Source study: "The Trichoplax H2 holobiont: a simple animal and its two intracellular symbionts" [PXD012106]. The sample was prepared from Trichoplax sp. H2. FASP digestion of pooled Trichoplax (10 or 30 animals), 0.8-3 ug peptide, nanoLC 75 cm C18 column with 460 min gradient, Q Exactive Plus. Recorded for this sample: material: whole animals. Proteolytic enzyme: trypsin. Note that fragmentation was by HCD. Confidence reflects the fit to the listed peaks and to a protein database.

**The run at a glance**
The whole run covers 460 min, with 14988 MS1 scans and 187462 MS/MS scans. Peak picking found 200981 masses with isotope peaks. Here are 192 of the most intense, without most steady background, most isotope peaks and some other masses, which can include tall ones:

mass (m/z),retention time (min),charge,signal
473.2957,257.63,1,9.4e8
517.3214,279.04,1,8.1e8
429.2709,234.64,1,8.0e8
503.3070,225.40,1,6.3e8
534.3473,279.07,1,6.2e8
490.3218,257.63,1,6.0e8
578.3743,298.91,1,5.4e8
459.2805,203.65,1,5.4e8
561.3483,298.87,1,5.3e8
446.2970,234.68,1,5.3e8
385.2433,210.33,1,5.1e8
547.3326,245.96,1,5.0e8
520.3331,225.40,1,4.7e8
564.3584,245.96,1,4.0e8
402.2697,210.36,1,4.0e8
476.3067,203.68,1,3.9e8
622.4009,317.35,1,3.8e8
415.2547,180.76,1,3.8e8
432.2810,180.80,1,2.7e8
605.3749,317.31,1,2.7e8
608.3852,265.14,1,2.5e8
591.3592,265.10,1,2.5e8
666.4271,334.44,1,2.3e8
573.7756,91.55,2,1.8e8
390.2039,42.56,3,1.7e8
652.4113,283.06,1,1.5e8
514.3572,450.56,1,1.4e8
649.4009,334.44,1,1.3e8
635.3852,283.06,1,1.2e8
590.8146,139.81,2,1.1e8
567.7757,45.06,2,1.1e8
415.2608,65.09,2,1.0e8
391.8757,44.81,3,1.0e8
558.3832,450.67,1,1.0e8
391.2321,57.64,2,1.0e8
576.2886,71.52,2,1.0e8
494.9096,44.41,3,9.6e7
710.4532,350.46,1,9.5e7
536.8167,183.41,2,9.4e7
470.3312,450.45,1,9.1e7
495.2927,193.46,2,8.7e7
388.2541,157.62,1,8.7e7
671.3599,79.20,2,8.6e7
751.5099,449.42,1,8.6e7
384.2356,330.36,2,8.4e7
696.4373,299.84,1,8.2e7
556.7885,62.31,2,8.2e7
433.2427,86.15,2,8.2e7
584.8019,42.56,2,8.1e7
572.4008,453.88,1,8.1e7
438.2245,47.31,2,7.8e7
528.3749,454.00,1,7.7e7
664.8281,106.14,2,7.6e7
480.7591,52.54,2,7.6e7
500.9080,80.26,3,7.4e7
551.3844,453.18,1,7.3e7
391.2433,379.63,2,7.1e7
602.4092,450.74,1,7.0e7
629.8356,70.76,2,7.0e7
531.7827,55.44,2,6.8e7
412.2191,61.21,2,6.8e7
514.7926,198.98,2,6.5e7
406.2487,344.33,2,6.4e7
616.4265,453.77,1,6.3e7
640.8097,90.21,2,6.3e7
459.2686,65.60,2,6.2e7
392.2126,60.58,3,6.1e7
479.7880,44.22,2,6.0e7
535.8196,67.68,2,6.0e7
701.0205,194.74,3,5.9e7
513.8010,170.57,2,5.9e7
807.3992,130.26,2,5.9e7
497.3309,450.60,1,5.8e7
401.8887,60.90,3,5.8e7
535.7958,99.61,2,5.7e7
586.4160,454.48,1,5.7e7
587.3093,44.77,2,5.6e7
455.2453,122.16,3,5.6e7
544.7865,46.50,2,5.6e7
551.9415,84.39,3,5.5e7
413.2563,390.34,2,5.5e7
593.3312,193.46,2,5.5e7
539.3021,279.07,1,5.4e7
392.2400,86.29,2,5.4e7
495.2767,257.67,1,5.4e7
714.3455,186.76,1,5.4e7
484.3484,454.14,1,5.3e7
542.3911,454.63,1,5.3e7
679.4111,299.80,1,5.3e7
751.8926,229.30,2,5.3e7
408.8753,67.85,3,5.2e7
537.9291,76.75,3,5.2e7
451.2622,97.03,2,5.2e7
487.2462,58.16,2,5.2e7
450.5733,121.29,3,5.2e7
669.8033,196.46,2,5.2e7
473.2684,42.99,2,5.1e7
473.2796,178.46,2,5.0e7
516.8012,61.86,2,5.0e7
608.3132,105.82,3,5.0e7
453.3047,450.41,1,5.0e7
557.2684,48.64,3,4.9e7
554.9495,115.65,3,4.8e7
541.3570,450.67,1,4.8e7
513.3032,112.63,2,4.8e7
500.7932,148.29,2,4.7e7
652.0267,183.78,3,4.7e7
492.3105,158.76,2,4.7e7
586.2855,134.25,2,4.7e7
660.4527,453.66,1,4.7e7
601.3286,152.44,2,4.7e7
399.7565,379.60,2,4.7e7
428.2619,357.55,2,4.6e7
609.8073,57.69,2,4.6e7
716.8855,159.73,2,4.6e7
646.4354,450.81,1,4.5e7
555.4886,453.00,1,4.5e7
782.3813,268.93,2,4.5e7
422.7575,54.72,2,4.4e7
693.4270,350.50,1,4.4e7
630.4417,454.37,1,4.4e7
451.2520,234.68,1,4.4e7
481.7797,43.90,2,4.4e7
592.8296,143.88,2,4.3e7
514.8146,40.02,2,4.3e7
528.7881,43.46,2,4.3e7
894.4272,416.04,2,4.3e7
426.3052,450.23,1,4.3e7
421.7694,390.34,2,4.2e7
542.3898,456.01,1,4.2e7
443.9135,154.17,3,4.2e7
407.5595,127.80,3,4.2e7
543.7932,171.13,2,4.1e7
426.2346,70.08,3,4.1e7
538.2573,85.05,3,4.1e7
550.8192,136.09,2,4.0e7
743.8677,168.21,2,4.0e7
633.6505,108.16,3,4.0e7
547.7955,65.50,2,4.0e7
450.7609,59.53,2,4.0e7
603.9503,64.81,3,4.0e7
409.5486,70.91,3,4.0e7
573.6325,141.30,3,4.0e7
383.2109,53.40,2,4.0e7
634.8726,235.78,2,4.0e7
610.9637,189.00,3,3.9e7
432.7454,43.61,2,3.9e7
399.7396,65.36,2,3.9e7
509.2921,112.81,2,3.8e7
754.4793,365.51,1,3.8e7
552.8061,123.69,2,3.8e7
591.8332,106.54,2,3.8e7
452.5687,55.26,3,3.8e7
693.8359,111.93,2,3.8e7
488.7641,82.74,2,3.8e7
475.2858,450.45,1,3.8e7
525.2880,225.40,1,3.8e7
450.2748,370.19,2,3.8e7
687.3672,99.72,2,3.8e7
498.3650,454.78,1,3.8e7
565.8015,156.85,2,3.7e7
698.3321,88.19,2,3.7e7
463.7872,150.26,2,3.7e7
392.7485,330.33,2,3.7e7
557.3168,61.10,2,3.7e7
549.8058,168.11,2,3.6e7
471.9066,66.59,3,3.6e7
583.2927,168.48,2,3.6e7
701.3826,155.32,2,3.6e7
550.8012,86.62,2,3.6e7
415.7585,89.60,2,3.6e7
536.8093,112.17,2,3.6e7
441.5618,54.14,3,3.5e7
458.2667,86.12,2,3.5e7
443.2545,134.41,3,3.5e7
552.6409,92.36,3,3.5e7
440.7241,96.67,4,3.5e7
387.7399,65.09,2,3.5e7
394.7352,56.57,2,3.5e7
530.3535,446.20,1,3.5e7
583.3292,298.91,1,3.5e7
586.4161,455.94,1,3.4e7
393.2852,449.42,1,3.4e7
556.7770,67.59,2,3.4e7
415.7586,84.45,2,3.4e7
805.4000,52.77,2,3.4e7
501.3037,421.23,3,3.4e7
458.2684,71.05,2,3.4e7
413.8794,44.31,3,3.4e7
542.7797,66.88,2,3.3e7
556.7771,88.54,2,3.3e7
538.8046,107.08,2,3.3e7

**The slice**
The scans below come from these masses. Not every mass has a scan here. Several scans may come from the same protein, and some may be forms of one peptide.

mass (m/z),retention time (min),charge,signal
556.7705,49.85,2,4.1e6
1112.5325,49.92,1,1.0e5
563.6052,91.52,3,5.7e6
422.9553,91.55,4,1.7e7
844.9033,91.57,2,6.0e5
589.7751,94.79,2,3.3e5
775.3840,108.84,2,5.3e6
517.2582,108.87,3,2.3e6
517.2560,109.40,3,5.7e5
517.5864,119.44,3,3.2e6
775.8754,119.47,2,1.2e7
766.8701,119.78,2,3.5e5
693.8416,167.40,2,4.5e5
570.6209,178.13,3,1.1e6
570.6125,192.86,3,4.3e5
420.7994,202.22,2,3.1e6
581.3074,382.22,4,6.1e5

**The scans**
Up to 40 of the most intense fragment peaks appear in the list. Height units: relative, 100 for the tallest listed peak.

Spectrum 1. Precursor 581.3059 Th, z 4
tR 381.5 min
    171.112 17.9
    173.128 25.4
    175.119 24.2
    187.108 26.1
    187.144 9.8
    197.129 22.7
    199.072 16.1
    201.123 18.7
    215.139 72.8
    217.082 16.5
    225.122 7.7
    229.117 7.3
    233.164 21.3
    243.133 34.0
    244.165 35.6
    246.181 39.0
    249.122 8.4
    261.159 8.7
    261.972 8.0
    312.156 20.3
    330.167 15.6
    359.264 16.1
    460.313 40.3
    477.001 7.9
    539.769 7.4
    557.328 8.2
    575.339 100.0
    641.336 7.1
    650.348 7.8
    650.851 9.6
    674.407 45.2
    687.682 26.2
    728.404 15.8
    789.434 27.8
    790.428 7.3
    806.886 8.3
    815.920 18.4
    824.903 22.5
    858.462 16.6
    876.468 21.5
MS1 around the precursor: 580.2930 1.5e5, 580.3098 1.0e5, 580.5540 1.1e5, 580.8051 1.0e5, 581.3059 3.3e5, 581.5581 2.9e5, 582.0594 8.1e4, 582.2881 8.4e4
Best candidate: EILKDKFGIDASESDVDTIVK (strong)
Peak labels:
| m/z | ion |
|---|---|
| 246.181 | y_2 |
| 359.264 | y_3 |
| 460.313 | y_4 |
| 575.339 | y_5 |
| 674.407 | y_6 |
| 789.434 | y_7 |
| 876.468 | y_8 |
| 243.133 | b_2 |
| 824.903 | b_15++ |
| 557.328 | y_5-H2O |
| 858.462 | y_8-H2O |
| 225.122 | b_2-H2O |
| 650.348 | b_12-H2O++ |
| 215.139 | a_2 |
| 171.112 | internal-GI |
| 199.072 | internal-SE-H2O |
| 201.123 | internal-ID-CO |
| 217.082 | internal-SE |
| 229.117 | internal-ID |
| 312.156 | internal-DTI-H2O |
| 330.167 | internal-DTI |
| 650.851 | b_12-H2O++ iso1 |

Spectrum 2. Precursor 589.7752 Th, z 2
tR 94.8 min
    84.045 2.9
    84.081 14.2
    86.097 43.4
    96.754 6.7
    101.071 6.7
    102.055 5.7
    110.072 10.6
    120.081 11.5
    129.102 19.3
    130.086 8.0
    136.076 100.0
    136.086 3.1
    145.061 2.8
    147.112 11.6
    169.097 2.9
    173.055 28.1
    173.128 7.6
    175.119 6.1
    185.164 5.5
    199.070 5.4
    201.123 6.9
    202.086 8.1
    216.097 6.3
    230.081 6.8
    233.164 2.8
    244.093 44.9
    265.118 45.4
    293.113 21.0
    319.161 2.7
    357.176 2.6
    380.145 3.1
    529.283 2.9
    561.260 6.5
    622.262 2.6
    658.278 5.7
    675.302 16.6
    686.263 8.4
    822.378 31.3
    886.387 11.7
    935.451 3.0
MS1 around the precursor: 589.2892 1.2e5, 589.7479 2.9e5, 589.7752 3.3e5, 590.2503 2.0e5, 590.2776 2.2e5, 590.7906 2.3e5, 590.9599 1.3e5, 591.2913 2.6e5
Best candidate: DGALFNGNAGDK (very strong)
Peak labels:
| m/z | ion |
|---|---|
| 147.112 | y_1 |
| 319.161 | y_3 |
| 561.260 | y_6 |
| 822.378 | y_8 |
| 935.451 | y_9 |
| 173.055 | b_2 |
| 244.093 | b_3 |
| 357.176 | b_4 |
| 675.302 | b_7 |
| 129.102 | y_1-H2O |
| 130.086 | y_1-NH3 |
| 658.278 | b_7-NH3 |
| 145.061 | a_2 |
| 216.097 | a_3 |
| 84.081 | imm(K-NH3) |
| 86.097 | imm(L/I) |
| 120.081 | imm(F) |

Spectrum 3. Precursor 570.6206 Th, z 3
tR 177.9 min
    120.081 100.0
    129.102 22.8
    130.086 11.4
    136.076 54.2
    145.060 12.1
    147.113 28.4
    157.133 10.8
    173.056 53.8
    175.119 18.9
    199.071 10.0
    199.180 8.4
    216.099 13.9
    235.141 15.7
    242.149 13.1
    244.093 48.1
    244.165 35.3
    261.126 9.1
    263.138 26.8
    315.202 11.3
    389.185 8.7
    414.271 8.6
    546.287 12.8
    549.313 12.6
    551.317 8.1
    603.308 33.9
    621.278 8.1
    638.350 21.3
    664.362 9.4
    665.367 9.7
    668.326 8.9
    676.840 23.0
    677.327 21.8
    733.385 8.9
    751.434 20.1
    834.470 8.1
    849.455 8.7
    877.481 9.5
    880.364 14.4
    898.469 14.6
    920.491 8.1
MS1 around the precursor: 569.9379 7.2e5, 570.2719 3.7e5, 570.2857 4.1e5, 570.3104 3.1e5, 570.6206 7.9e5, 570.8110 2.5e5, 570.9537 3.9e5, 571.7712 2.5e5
Best candidate: DGALFNGNAGDKFNIR selected as M+1 (very strong)
Peak labels:
| m/z | ion |
|---|---|
| 175.119 | y_1 |
| 549.313 | y_4 |
| 849.455 | y_7 |
| 920.491 | y_8 |
| 546.287 | y_10++ |
| 603.308 | y_11++ |
| 676.840 | y_12++ |
| 733.385 | y_13++ |
| 173.056 | b_2 |
| 244.093 | b_3 |
| 668.326 | y_12-NH3++ |
| 145.060 | a_2 |
| 216.099 | a_3 |
| 242.149 | internal-GAL |
| 120.081 | imm(F) |

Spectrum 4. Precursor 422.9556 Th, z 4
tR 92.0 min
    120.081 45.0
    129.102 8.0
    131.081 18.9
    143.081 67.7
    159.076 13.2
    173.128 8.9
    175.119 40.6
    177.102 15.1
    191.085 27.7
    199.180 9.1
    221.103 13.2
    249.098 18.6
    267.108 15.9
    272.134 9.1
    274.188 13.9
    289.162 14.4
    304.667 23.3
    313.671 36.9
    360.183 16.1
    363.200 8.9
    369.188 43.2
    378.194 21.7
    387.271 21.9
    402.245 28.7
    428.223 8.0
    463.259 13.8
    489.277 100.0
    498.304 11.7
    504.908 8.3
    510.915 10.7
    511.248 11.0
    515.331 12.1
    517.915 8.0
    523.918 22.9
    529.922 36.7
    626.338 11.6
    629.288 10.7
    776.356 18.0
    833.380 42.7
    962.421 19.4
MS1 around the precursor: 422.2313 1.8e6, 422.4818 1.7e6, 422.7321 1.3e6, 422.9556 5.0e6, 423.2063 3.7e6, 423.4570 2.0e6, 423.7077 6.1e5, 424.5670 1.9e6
Best candidate: TGFDREIDEHSLNR (very strong)
Peak labels:
| m/z | ion |
|---|---|
| 175.119 | y_1 |
| 289.162 | y_2 |
| 402.245 | y_3 |
| 489.277 | y_4 |
| 626.338 | y_5 |
| 313.671 | y_5++ |
| 378.194 | y_6++ |
| 510.915 | y_12+++ |
| 529.922 | y_13+++ |
| 159.076 | b_2 |
| 272.134 | y_2-NH3 |
| 304.667 | y_5-H2O++ |
| 369.188 | y_6-H2O++ |
| 131.081 | a_2 |
| 249.098 | internal-EH-H2O |
| 267.108 | internal-EH |
| 120.081 | imm(F) |
| 511.248 | y_12+++ iso1 |

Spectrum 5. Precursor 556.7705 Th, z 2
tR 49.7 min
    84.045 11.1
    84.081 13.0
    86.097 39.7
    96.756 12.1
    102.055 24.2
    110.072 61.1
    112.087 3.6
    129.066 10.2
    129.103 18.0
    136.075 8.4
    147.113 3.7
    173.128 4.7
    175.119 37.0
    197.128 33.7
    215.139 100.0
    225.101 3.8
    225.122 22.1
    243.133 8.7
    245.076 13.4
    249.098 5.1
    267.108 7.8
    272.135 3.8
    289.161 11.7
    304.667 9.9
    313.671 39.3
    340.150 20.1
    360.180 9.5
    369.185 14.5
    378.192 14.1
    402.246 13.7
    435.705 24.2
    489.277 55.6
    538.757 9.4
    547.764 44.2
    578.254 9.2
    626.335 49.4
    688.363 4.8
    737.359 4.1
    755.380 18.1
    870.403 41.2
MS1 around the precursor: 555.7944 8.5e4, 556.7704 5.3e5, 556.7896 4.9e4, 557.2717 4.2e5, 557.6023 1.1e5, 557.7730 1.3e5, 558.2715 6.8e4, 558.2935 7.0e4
Against scan 4, this peptide measures about 576.27 Da lighter. Shared peaks include scan 4's y_1, y_2, y_3, y_4, y_5, y_5++ and y_6++.
Best candidate: EIDEHSLNR (very strong)
Peak labels:
| m/z | ion |
|---|---|
| 175.119 | y_1 |
| 289.161 | y_2 |
| 402.246 | y_3 |
| 489.277 | y_4 |
| 626.335 | y_5 |
| 313.671 | y_5++ |
| 755.380 | y_6 |
| 378.192 | y_6++ |
| 870.403 | y_7 |
| 435.705 | y_7++ |
| 243.133 | b_2 |
| 272.135 | y_2-NH3 |
| 304.667 | y_5-H2O++ |
| 369.185 | y_6-H2O++ |
| 225.122 | b_2-H2O |
| 340.150 | b_3-H2O |
| 102.055 | a_1 |
| 215.139 | a_2 |
| 547.764 | precursor-H2O++ |
| 245.076 | internal-DE |
| 249.098 | internal-EH-H2O |
| 267.108 | internal-EH |
| 84.045 | imm(E-H2O) |
| 86.097 | imm(L/I) |
| 110.072 | imm(H) |
| 112.087 | imm(R-NH3) |

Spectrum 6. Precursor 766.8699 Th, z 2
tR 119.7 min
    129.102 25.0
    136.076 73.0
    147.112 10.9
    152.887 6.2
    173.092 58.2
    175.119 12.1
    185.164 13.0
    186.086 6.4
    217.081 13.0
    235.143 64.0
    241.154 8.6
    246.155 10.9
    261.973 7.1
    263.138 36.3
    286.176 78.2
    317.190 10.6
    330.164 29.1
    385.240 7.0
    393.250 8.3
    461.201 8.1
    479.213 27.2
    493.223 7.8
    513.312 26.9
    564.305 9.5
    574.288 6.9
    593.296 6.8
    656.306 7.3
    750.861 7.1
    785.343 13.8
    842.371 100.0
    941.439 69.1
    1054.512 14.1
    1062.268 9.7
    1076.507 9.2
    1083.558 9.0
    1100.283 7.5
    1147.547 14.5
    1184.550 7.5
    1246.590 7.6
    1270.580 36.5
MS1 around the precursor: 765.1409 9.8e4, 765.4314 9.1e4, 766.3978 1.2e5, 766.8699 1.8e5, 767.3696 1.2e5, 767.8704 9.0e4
Best candidate: YVSEIVGEN[Ammonia-loss]GAANAR (very weak); YVSEIVGENGAAN[Ammonia-loss]AR (very weak)
These differ only in where the modification sits.
Peak labels under the best match:
| m/z | ion |
|---|---|
| 175.119 | y_1 |
| 246.155 | y_2 |
| 656.306 | y_7 |
| 785.343 | y_8 |
| 842.371 | y_9 |
| 941.439 | y_10 |
| 1054.512 | y_11 |
| 1270.580 | y_13 |
| 263.138 | b_2 |
| 479.213 | b_4 |
| 461.201 | b_4-H2O |
| 574.288 | b_5-H2O |
| 235.143 | a_2 |
| 186.086 | internal-AN |
| 217.081 | internal-SE |
| 330.164 | internal-SEI |
| 136.076 | imm(Y) |

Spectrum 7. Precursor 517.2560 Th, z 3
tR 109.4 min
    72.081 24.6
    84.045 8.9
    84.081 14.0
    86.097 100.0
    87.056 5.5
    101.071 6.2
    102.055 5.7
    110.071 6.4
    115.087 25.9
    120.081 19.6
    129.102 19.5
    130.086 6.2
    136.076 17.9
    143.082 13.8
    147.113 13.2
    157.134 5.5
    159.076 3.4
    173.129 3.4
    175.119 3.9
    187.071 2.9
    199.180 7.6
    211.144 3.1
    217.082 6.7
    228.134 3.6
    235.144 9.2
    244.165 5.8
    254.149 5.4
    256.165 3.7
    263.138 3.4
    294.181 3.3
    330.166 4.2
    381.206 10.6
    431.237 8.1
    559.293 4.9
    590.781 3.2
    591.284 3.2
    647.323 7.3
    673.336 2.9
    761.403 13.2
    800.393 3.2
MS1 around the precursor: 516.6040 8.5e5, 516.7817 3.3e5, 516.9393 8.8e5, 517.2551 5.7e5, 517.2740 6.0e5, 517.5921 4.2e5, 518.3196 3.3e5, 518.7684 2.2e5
Best candidate: YVSEIVGENGAANAR (strong)
Peak labels:
| m/z | ion |
|---|---|
| 175.119 | y_1 |
| 431.237 | y_4 |
| 559.293 | y_6 |
| 673.336 | y_7 |
| 263.138 | b_2 |
| 235.144 | a_2 |
| 115.087 | internal-AA-CO |
| 143.082 | internal-AA |
| 159.076 | internal-GE-CO |
| 187.071 | internal-GE |
| 217.082 | internal-SE |
| 330.166 | internal-SEI |
| 72.081 | imm(V) |
| 84.045 | imm(E-H2O) |
| 86.097 | imm(L/I) |
| 87.056 | imm(N) |
| 102.055 | imm(E) |
| 136.076 | imm(Y) |

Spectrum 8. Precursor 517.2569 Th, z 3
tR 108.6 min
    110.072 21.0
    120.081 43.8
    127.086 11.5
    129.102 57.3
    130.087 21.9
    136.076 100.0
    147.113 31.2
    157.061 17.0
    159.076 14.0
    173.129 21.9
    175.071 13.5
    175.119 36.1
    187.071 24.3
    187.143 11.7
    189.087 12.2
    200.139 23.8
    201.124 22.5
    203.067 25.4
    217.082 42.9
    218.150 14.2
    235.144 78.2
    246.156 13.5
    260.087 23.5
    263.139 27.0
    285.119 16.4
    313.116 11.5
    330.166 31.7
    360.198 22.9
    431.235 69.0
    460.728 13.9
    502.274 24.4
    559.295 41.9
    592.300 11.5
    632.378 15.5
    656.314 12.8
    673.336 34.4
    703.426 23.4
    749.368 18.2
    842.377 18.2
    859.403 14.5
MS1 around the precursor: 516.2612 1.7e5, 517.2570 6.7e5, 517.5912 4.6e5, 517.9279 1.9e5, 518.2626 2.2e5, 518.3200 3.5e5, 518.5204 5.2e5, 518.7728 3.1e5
Same precursor as scan 7. Shared peaks include that scan's b_2, y_1, y_4, y_6 and y_7.
Best candidate: YVSEIVGENGAANAR (very strong)
Peak labels:
| m/z | ion |
|---|---|
| 175.119 | y_1 |
| 246.156 | y_2 |
| 360.198 | y_3 |
| 431.235 | y_4 |
| 502.274 | y_5 |
| 559.295 | y_6 |
| 673.336 | y_7 |
| 859.403 | y_9 |
| 263.139 | b_2 |
| 592.300 | b_5 |
| 656.314 | y_7-NH3 |
| 842.377 | y_9-NH3 |
| 235.144 | a_2 |
| 159.076 | internal-GE-CO |
| 187.071 | internal-GE |
| 189.087 | internal-SE-CO |
| 217.082 | internal-SE |
| 330.166 | internal-SEI |
| 136.076 | imm(Y) |

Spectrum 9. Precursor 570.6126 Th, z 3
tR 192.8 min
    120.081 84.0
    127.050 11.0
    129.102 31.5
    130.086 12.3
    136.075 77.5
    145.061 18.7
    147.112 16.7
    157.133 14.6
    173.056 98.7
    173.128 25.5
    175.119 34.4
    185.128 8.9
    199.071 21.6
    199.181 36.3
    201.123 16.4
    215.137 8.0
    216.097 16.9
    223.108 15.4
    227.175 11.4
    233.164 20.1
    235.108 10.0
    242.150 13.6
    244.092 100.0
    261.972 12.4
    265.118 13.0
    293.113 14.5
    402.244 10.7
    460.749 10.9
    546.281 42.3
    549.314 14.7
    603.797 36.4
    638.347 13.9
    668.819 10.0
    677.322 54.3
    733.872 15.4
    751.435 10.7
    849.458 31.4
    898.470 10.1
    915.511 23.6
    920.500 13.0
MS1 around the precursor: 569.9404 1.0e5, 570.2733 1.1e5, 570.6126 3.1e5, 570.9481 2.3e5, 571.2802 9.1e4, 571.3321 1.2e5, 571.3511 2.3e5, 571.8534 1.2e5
Best candidate: DGALFN[Deamidated]GNAGDKFNIR (very strong)
Peak labels:
| m/z | ion |
|---|---|
| 175.119 | y_1 |
| 402.244 | y_3 |
| 549.314 | y_4 |
| 849.458 | y_7 |
| 920.500 | y_8 |
| 460.749 | y_8++ |
| 546.281 | y_10++ |
| 603.797 | y_11++ |
| 677.322 | y_12++ |
| 733.872 | y_13++ |
| 173.056 | b_2 |
| 244.092 | b_3 |
| 668.819 | y_12-NH3++ |
| 145.061 | a_2 |
| 216.097 | a_3 |
| 157.133 | internal-AL-CO |
| 185.128 | internal-AL |
| 242.150 | internal-GAL |
| 120.081 | imm(F) |

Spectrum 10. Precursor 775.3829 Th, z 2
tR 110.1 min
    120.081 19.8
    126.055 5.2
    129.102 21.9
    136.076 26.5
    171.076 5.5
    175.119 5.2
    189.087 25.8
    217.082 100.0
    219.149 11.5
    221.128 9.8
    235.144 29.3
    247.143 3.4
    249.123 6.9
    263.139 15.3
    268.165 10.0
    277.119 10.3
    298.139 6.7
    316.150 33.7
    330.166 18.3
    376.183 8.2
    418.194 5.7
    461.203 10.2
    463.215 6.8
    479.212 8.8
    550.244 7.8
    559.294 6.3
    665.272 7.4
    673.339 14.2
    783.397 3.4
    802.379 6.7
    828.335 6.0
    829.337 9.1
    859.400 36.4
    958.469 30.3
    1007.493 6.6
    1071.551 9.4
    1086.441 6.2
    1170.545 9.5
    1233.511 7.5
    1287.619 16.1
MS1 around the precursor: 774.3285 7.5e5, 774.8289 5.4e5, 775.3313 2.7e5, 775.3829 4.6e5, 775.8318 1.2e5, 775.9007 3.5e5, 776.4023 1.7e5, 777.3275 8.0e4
The same neutral mass as scan 8, in a different charge state. Recurring here: that scan's b_2, y_1, y_6, y_7 and y_9.
Best candidate: YVSEIVGENGAANAR (very strong)
Peak labels:
| m/z | ion |
|---|---|
| 175.119 | y_1 |
| 559.294 | y_6 |
| 673.339 | y_7 |
| 802.379 | y_8 |
| 859.400 | y_9 |
| 958.469 | y_10 |
| 1071.551 | y_11 |
| 1287.619 | y_13 |
| 263.139 | b_2 |
| 479.212 | b_4 |
| 461.203 | b_4-H2O |
| 235.144 | a_2 |
| 330.166 | internal-SEI |
| 136.076 | imm(Y) |
Probable co-eluting peptide: SEVFEQYDSSKDN (2+, m/z 774.33): b_2 217.082, b_3 316.150, y_3 376.183, b_4 463.215, y_5 550.244, y_6 665.272, y_7 828.335

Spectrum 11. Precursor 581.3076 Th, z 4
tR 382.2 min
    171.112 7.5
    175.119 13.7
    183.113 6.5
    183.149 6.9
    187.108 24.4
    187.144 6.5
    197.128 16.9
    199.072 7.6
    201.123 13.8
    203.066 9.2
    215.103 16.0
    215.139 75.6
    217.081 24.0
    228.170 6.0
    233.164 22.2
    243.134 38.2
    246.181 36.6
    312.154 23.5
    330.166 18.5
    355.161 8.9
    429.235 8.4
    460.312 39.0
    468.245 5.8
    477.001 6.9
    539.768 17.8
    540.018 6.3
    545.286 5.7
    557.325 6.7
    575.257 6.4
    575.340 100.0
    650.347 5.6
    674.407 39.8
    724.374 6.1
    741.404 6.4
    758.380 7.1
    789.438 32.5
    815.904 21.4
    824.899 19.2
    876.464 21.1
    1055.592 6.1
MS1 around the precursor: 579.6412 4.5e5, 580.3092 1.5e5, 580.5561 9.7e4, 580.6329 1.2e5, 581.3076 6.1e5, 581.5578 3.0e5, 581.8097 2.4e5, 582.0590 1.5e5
Same precursor as scan 1. Recurring here: scan 1's b_2, b_15++, y_2, y_4, y_5, y_6, y_7 and y_8.
Best candidate: EILKDKFGIDASESDVDTIVK (strong)
Peak labels:
| m/z | ion |
|---|---|
| 246.181 | y_2 |
| 460.312 | y_4 |
| 575.340 | y_5 |
| 674.407 | y_6 |
| 789.438 | y_7 |
| 876.464 | y_8 |
| 243.134 | b_2 |
| 824.899 | b_15++ |
| 228.170 | y_2-H2O |
| 557.325 | y_5-H2O |
| 429.235 | b_7-NH3++ |
| 650.347 | b_12-H2O++ |
| 758.380 | b_14-H2O++ |
| 815.904 | b_15-H2O++ |
| 215.139 | a_2 |
| 171.112 | internal-GI |
| 187.108 | internal-DV-CO |
| 199.072 | internal-SE-H2O |
| 203.066 | internal-SD |
| 215.103 | internal-DV |
| 217.081 | internal-SE |
| 312.154 | internal-DTI-H2O |
| 330.166 | internal-DTI |

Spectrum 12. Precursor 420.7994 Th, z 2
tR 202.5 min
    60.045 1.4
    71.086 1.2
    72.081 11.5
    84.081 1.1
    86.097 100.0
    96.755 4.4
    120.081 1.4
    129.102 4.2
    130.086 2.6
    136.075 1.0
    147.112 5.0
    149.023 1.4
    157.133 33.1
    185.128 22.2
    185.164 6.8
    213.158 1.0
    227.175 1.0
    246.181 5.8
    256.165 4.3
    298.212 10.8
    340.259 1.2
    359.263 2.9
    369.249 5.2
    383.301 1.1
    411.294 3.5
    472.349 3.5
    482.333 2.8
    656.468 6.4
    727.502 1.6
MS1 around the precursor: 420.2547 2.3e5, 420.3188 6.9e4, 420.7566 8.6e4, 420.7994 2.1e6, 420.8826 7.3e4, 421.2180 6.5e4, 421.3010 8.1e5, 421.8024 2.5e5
Best candidate: LAALLLVK (very strong)
Peak labels:
| m/z | ion |
|---|---|
| 147.112 | y_1 |
| 246.181 | y_2 |
| 359.263 | y_3 |
| 472.349 | y_4 |
| 656.468 | y_6 |
| 727.502 | y_7 |
| 185.128 | b_2 |
| 256.165 | b_3 |
| 369.249 | b_4 |
| 482.333 | b_5 |
| 129.102 | y_1-H2O |
| 130.086 | y_1-NH3 |
| 157.133 | a_2 |
| 185.164 | internal-LV-CO |
| 213.158 | internal-LV |
| 227.175 | internal-LL |
| 298.212 | internal-ALL |
| 340.259 | internal-LLL |
| 411.294 | internal-ALLL |
| 72.081 | imm(V) |
| 84.081 | imm(K-NH3) |
| 86.097 | imm(L/I) |

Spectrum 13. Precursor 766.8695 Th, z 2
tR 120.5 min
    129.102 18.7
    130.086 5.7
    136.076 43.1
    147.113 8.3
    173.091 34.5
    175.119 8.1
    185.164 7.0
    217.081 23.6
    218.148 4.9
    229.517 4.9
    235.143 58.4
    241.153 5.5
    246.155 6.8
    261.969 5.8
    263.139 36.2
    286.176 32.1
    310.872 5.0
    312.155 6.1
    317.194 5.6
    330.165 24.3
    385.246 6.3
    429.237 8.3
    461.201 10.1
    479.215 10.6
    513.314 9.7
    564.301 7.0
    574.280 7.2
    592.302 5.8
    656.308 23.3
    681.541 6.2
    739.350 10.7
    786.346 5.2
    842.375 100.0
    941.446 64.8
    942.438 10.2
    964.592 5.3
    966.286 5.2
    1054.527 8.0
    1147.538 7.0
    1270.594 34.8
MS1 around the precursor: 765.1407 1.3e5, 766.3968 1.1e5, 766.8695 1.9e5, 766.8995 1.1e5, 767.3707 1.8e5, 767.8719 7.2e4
Best candidate: YVSEIVGEN[Ammonia-loss]GAANAR (very weak); YVSEIVGENGAAN[Ammonia-loss]AR (very weak)
These differ only in where the modification sits.
Peak labels under the best match:
| m/z | ion |
|---|---|
| 175.119 | y_1 |
| 246.155 | y_2 |
| 656.308 | y_7 |
| 842.375 | y_9 |
| 941.446 | y_10 |
| 1054.527 | y_11 |
| 1270.594 | y_13 |
| 263.139 | b_2 |
| 479.215 | b_4 |
| 592.302 | b_5 |
| 461.201 | b_4-H2O |
| 574.280 | b_5-H2O |
| 235.143 | a_2 |
| 564.301 | a_5 |
| 217.081 | internal-SE |
| 312.155 | internal-SEI-H2O |
| 330.165 | internal-SEI |
| 429.237 | internal-VSEI |
| 136.076 | imm(Y) |

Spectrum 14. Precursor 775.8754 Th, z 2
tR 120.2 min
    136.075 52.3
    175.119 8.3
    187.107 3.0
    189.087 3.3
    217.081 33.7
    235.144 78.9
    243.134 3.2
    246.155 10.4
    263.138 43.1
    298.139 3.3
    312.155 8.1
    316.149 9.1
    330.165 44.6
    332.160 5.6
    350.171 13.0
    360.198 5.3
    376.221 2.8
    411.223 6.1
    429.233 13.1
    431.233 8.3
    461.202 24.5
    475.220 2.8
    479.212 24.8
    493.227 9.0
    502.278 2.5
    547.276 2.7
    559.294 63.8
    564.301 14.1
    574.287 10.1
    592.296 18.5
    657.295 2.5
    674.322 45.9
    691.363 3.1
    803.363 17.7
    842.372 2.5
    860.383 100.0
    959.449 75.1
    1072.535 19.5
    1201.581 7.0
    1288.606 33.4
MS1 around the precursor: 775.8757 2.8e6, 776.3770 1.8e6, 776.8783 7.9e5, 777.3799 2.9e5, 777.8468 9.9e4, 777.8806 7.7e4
Compared with scan 10, this peptide measures about 0.99 Da heavier. The peaks in common include that scan's b_2, b_4, y_1 and y_6. Moved by the same mass: that scan's y_7 to 674.322, y_8 to 803.363, y_9 to 860.383, y_10 to 959.449, y_11 to 1072.535.
Best candidate: YVSEIVGEN[Deamidated]GAANAR (very strong)
Peak labels:
| m/z | ion |
|---|---|
| 175.119 | y_1 |
| 246.155 | y_2 |
| 360.198 | y_3 |
| 431.233 | y_4 |
| 559.294 | y_6 |
| 674.322 | y_7 |
| 803.363 | y_8 |
| 860.383 | y_9 |
| 959.449 | y_10 |
| 1072.535 | y_11 |
| 1201.581 | y_12 |
| 1288.606 | y_13 |
| 263.138 | b_2 |
| 350.171 | b_3 |
| 479.212 | b_4 |
| 592.296 | b_5 |
| 691.363 | b_6 |
| 657.295 | y_7-NH3 |
| 842.372 | y_9-H2O |
| 332.160 | b_3-H2O |
| 461.202 | b_4-H2O |
| 574.287 | b_5-H2O |
| 235.144 | a_2 |
| 564.301 | a_5 |
| 187.107 | internal-VS |
| 189.087 | internal-SE-CO |
| 217.081 | internal-SE |
| 243.134 | internal-EI |
| 298.139 | internal-VSE-H2O |
| 312.155 | internal-SEI-H2O |
| 316.149 | internal-VSE |
| 330.165 | internal-SEI |
| 429.233 | internal-VSEI |
| 136.075 | imm(Y) |

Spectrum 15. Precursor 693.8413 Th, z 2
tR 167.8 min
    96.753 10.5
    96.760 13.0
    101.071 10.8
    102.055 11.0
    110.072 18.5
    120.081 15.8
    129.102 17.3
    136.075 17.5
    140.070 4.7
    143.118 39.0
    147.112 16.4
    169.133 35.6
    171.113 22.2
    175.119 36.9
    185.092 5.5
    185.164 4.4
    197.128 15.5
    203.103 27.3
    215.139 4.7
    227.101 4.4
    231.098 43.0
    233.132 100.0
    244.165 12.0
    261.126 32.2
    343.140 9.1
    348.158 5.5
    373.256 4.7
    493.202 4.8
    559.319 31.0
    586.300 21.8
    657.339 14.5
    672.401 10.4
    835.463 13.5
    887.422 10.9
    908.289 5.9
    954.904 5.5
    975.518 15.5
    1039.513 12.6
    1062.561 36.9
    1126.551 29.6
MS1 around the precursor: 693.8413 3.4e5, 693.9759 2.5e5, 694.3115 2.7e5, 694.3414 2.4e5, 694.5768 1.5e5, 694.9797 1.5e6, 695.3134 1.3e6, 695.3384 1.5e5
Best candidate: M[Oxidation]ISGM[Oxidation]YLGEVVR (very strong)
Peak labels:
| m/z | ion |
|---|---|
| 175.119 | y_1 |
| 373.256 | y_3 |
| 559.319 | y_5 |
| 672.401 | y_6 |
| 835.463 | y_7 |
| 1039.513 | y_9 |
| 1126.551 | y_10 |
| 261.126 | b_2 |
| 348.158 | b_3 |
| 975.518 | y_9-CH4SO |
| 1062.561 | y_10-CH4SO |
| 197.128 | b_2-CH4SO |
| 233.132 | a_2 |
| 102.055 | imm(E) |
| 136.075 | imm(Y) |

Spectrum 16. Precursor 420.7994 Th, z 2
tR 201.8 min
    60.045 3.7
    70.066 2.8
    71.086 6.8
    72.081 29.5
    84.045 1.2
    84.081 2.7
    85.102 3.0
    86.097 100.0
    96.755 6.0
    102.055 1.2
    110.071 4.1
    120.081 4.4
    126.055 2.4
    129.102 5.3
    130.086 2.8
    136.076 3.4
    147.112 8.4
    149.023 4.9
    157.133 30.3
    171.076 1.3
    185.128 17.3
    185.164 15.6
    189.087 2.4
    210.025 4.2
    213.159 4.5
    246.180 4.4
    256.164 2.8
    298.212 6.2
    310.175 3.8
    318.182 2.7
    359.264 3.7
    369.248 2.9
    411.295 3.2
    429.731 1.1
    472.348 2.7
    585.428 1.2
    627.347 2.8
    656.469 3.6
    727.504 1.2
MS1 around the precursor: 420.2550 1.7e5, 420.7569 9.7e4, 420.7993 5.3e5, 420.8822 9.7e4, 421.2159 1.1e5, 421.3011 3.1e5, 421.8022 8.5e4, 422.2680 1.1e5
The same precursor as scan 12. Shared peaks include scan 12's b_3, b_4, y_1, y_2, y_3, y_4, y_6 and y_7.
Best candidate: LAALLLVK (very strong)
Peak labels:
| m/z | ion |
|---|---|
| 147.112 | y_1 |
| 246.180 | y_2 |
| 359.264 | y_3 |
| 472.348 | y_4 |
| 585.428 | y_5 |
| 656.469 | y_6 |
| 727.504 | y_7 |
| 185.128 | b_2 |
| 256.164 | b_3 |
| 369.248 | b_4 |
| 129.102 | y_1-H2O |
| 130.086 | y_1-NH3 |
| 157.133 | a_2 |
| 185.164 | internal-LV-CO |
| 213.159 | internal-LV |
| 298.212 | internal-ALL |
| 411.295 | internal-ALLL |
| 72.081 | imm(V) |
| 84.081 | imm(K-NH3) |
| 86.097 | imm(L/I) |

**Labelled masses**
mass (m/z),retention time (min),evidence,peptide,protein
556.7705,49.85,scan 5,EIDEHSLNR,Phosphotransferase (B3S8Y6)
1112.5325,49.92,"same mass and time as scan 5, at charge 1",EIDEHSLNR,Phosphotransferase (B3S8Y6)
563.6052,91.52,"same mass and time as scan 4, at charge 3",TGFDREIDEHSLNR,Phosphotransferase (B3S8Y6)
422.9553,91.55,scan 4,TGFDREIDEHSLNR,Phosphotransferase (B3S8Y6)
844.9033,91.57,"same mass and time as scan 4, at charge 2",TGFDREIDEHSLNR,Phosphotransferase (B3S8Y6)
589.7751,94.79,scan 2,DGALFNGNAGDK,Phosphotransferase (B3S8Y6)
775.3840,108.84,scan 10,YVSEIVGENGAANAR,Phosphotransferase (B3S8Y6)
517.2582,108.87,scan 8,YVSEIVGENGAANAR,Phosphotransferase (B3S8Y6)
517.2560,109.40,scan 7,YVSEIVGENGAANAR,Phosphotransferase (B3S8Y6)
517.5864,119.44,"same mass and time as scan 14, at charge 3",YVSEIVGEN[Deamidated]GAANAR,Phosphotransferase (B3S8Y6)
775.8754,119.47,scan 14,YVSEIVGEN[Deamidated]GAANAR,Phosphotransferase (B3S8Y6)
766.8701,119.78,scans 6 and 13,YVSEIVGEN[Ammonia-loss]GAANAR (only a guess),"Phosphotransferase (B3S8Y6), if the peptide is right"
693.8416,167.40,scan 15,M[Oxidation]ISGM[Oxidation]YLGEVVR,Phosphotransferase (B3S8Y6)
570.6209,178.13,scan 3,DGALFNGNAGDKFNIR selected as M+1,Phosphotransferase (B3S8Y6)
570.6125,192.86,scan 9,DGALFN[Deamidated]GNAGDKFNIR,Phosphotransferase (B3S8Y6)
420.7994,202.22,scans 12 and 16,LAALLLVK,Phosphotransferase (B3S8Y6)
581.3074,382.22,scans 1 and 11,EILKDKFGIDASESDVDTIVK,Phosphotransferase (B3S8Y6)

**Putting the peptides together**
- Scans 1, 2, 3, 4, 5, 7, 8, 9, 10, 11, 12, 14, 15 and 16: 8 peptides of Phosphotransferase (TRIADDRAFT_50939, B3S8Y6, Trichoplax adhaerens). These scans cover residues 228-241, 249-284 and 291-326 of its 410 residues. Scans 6 and 13 may belong here too.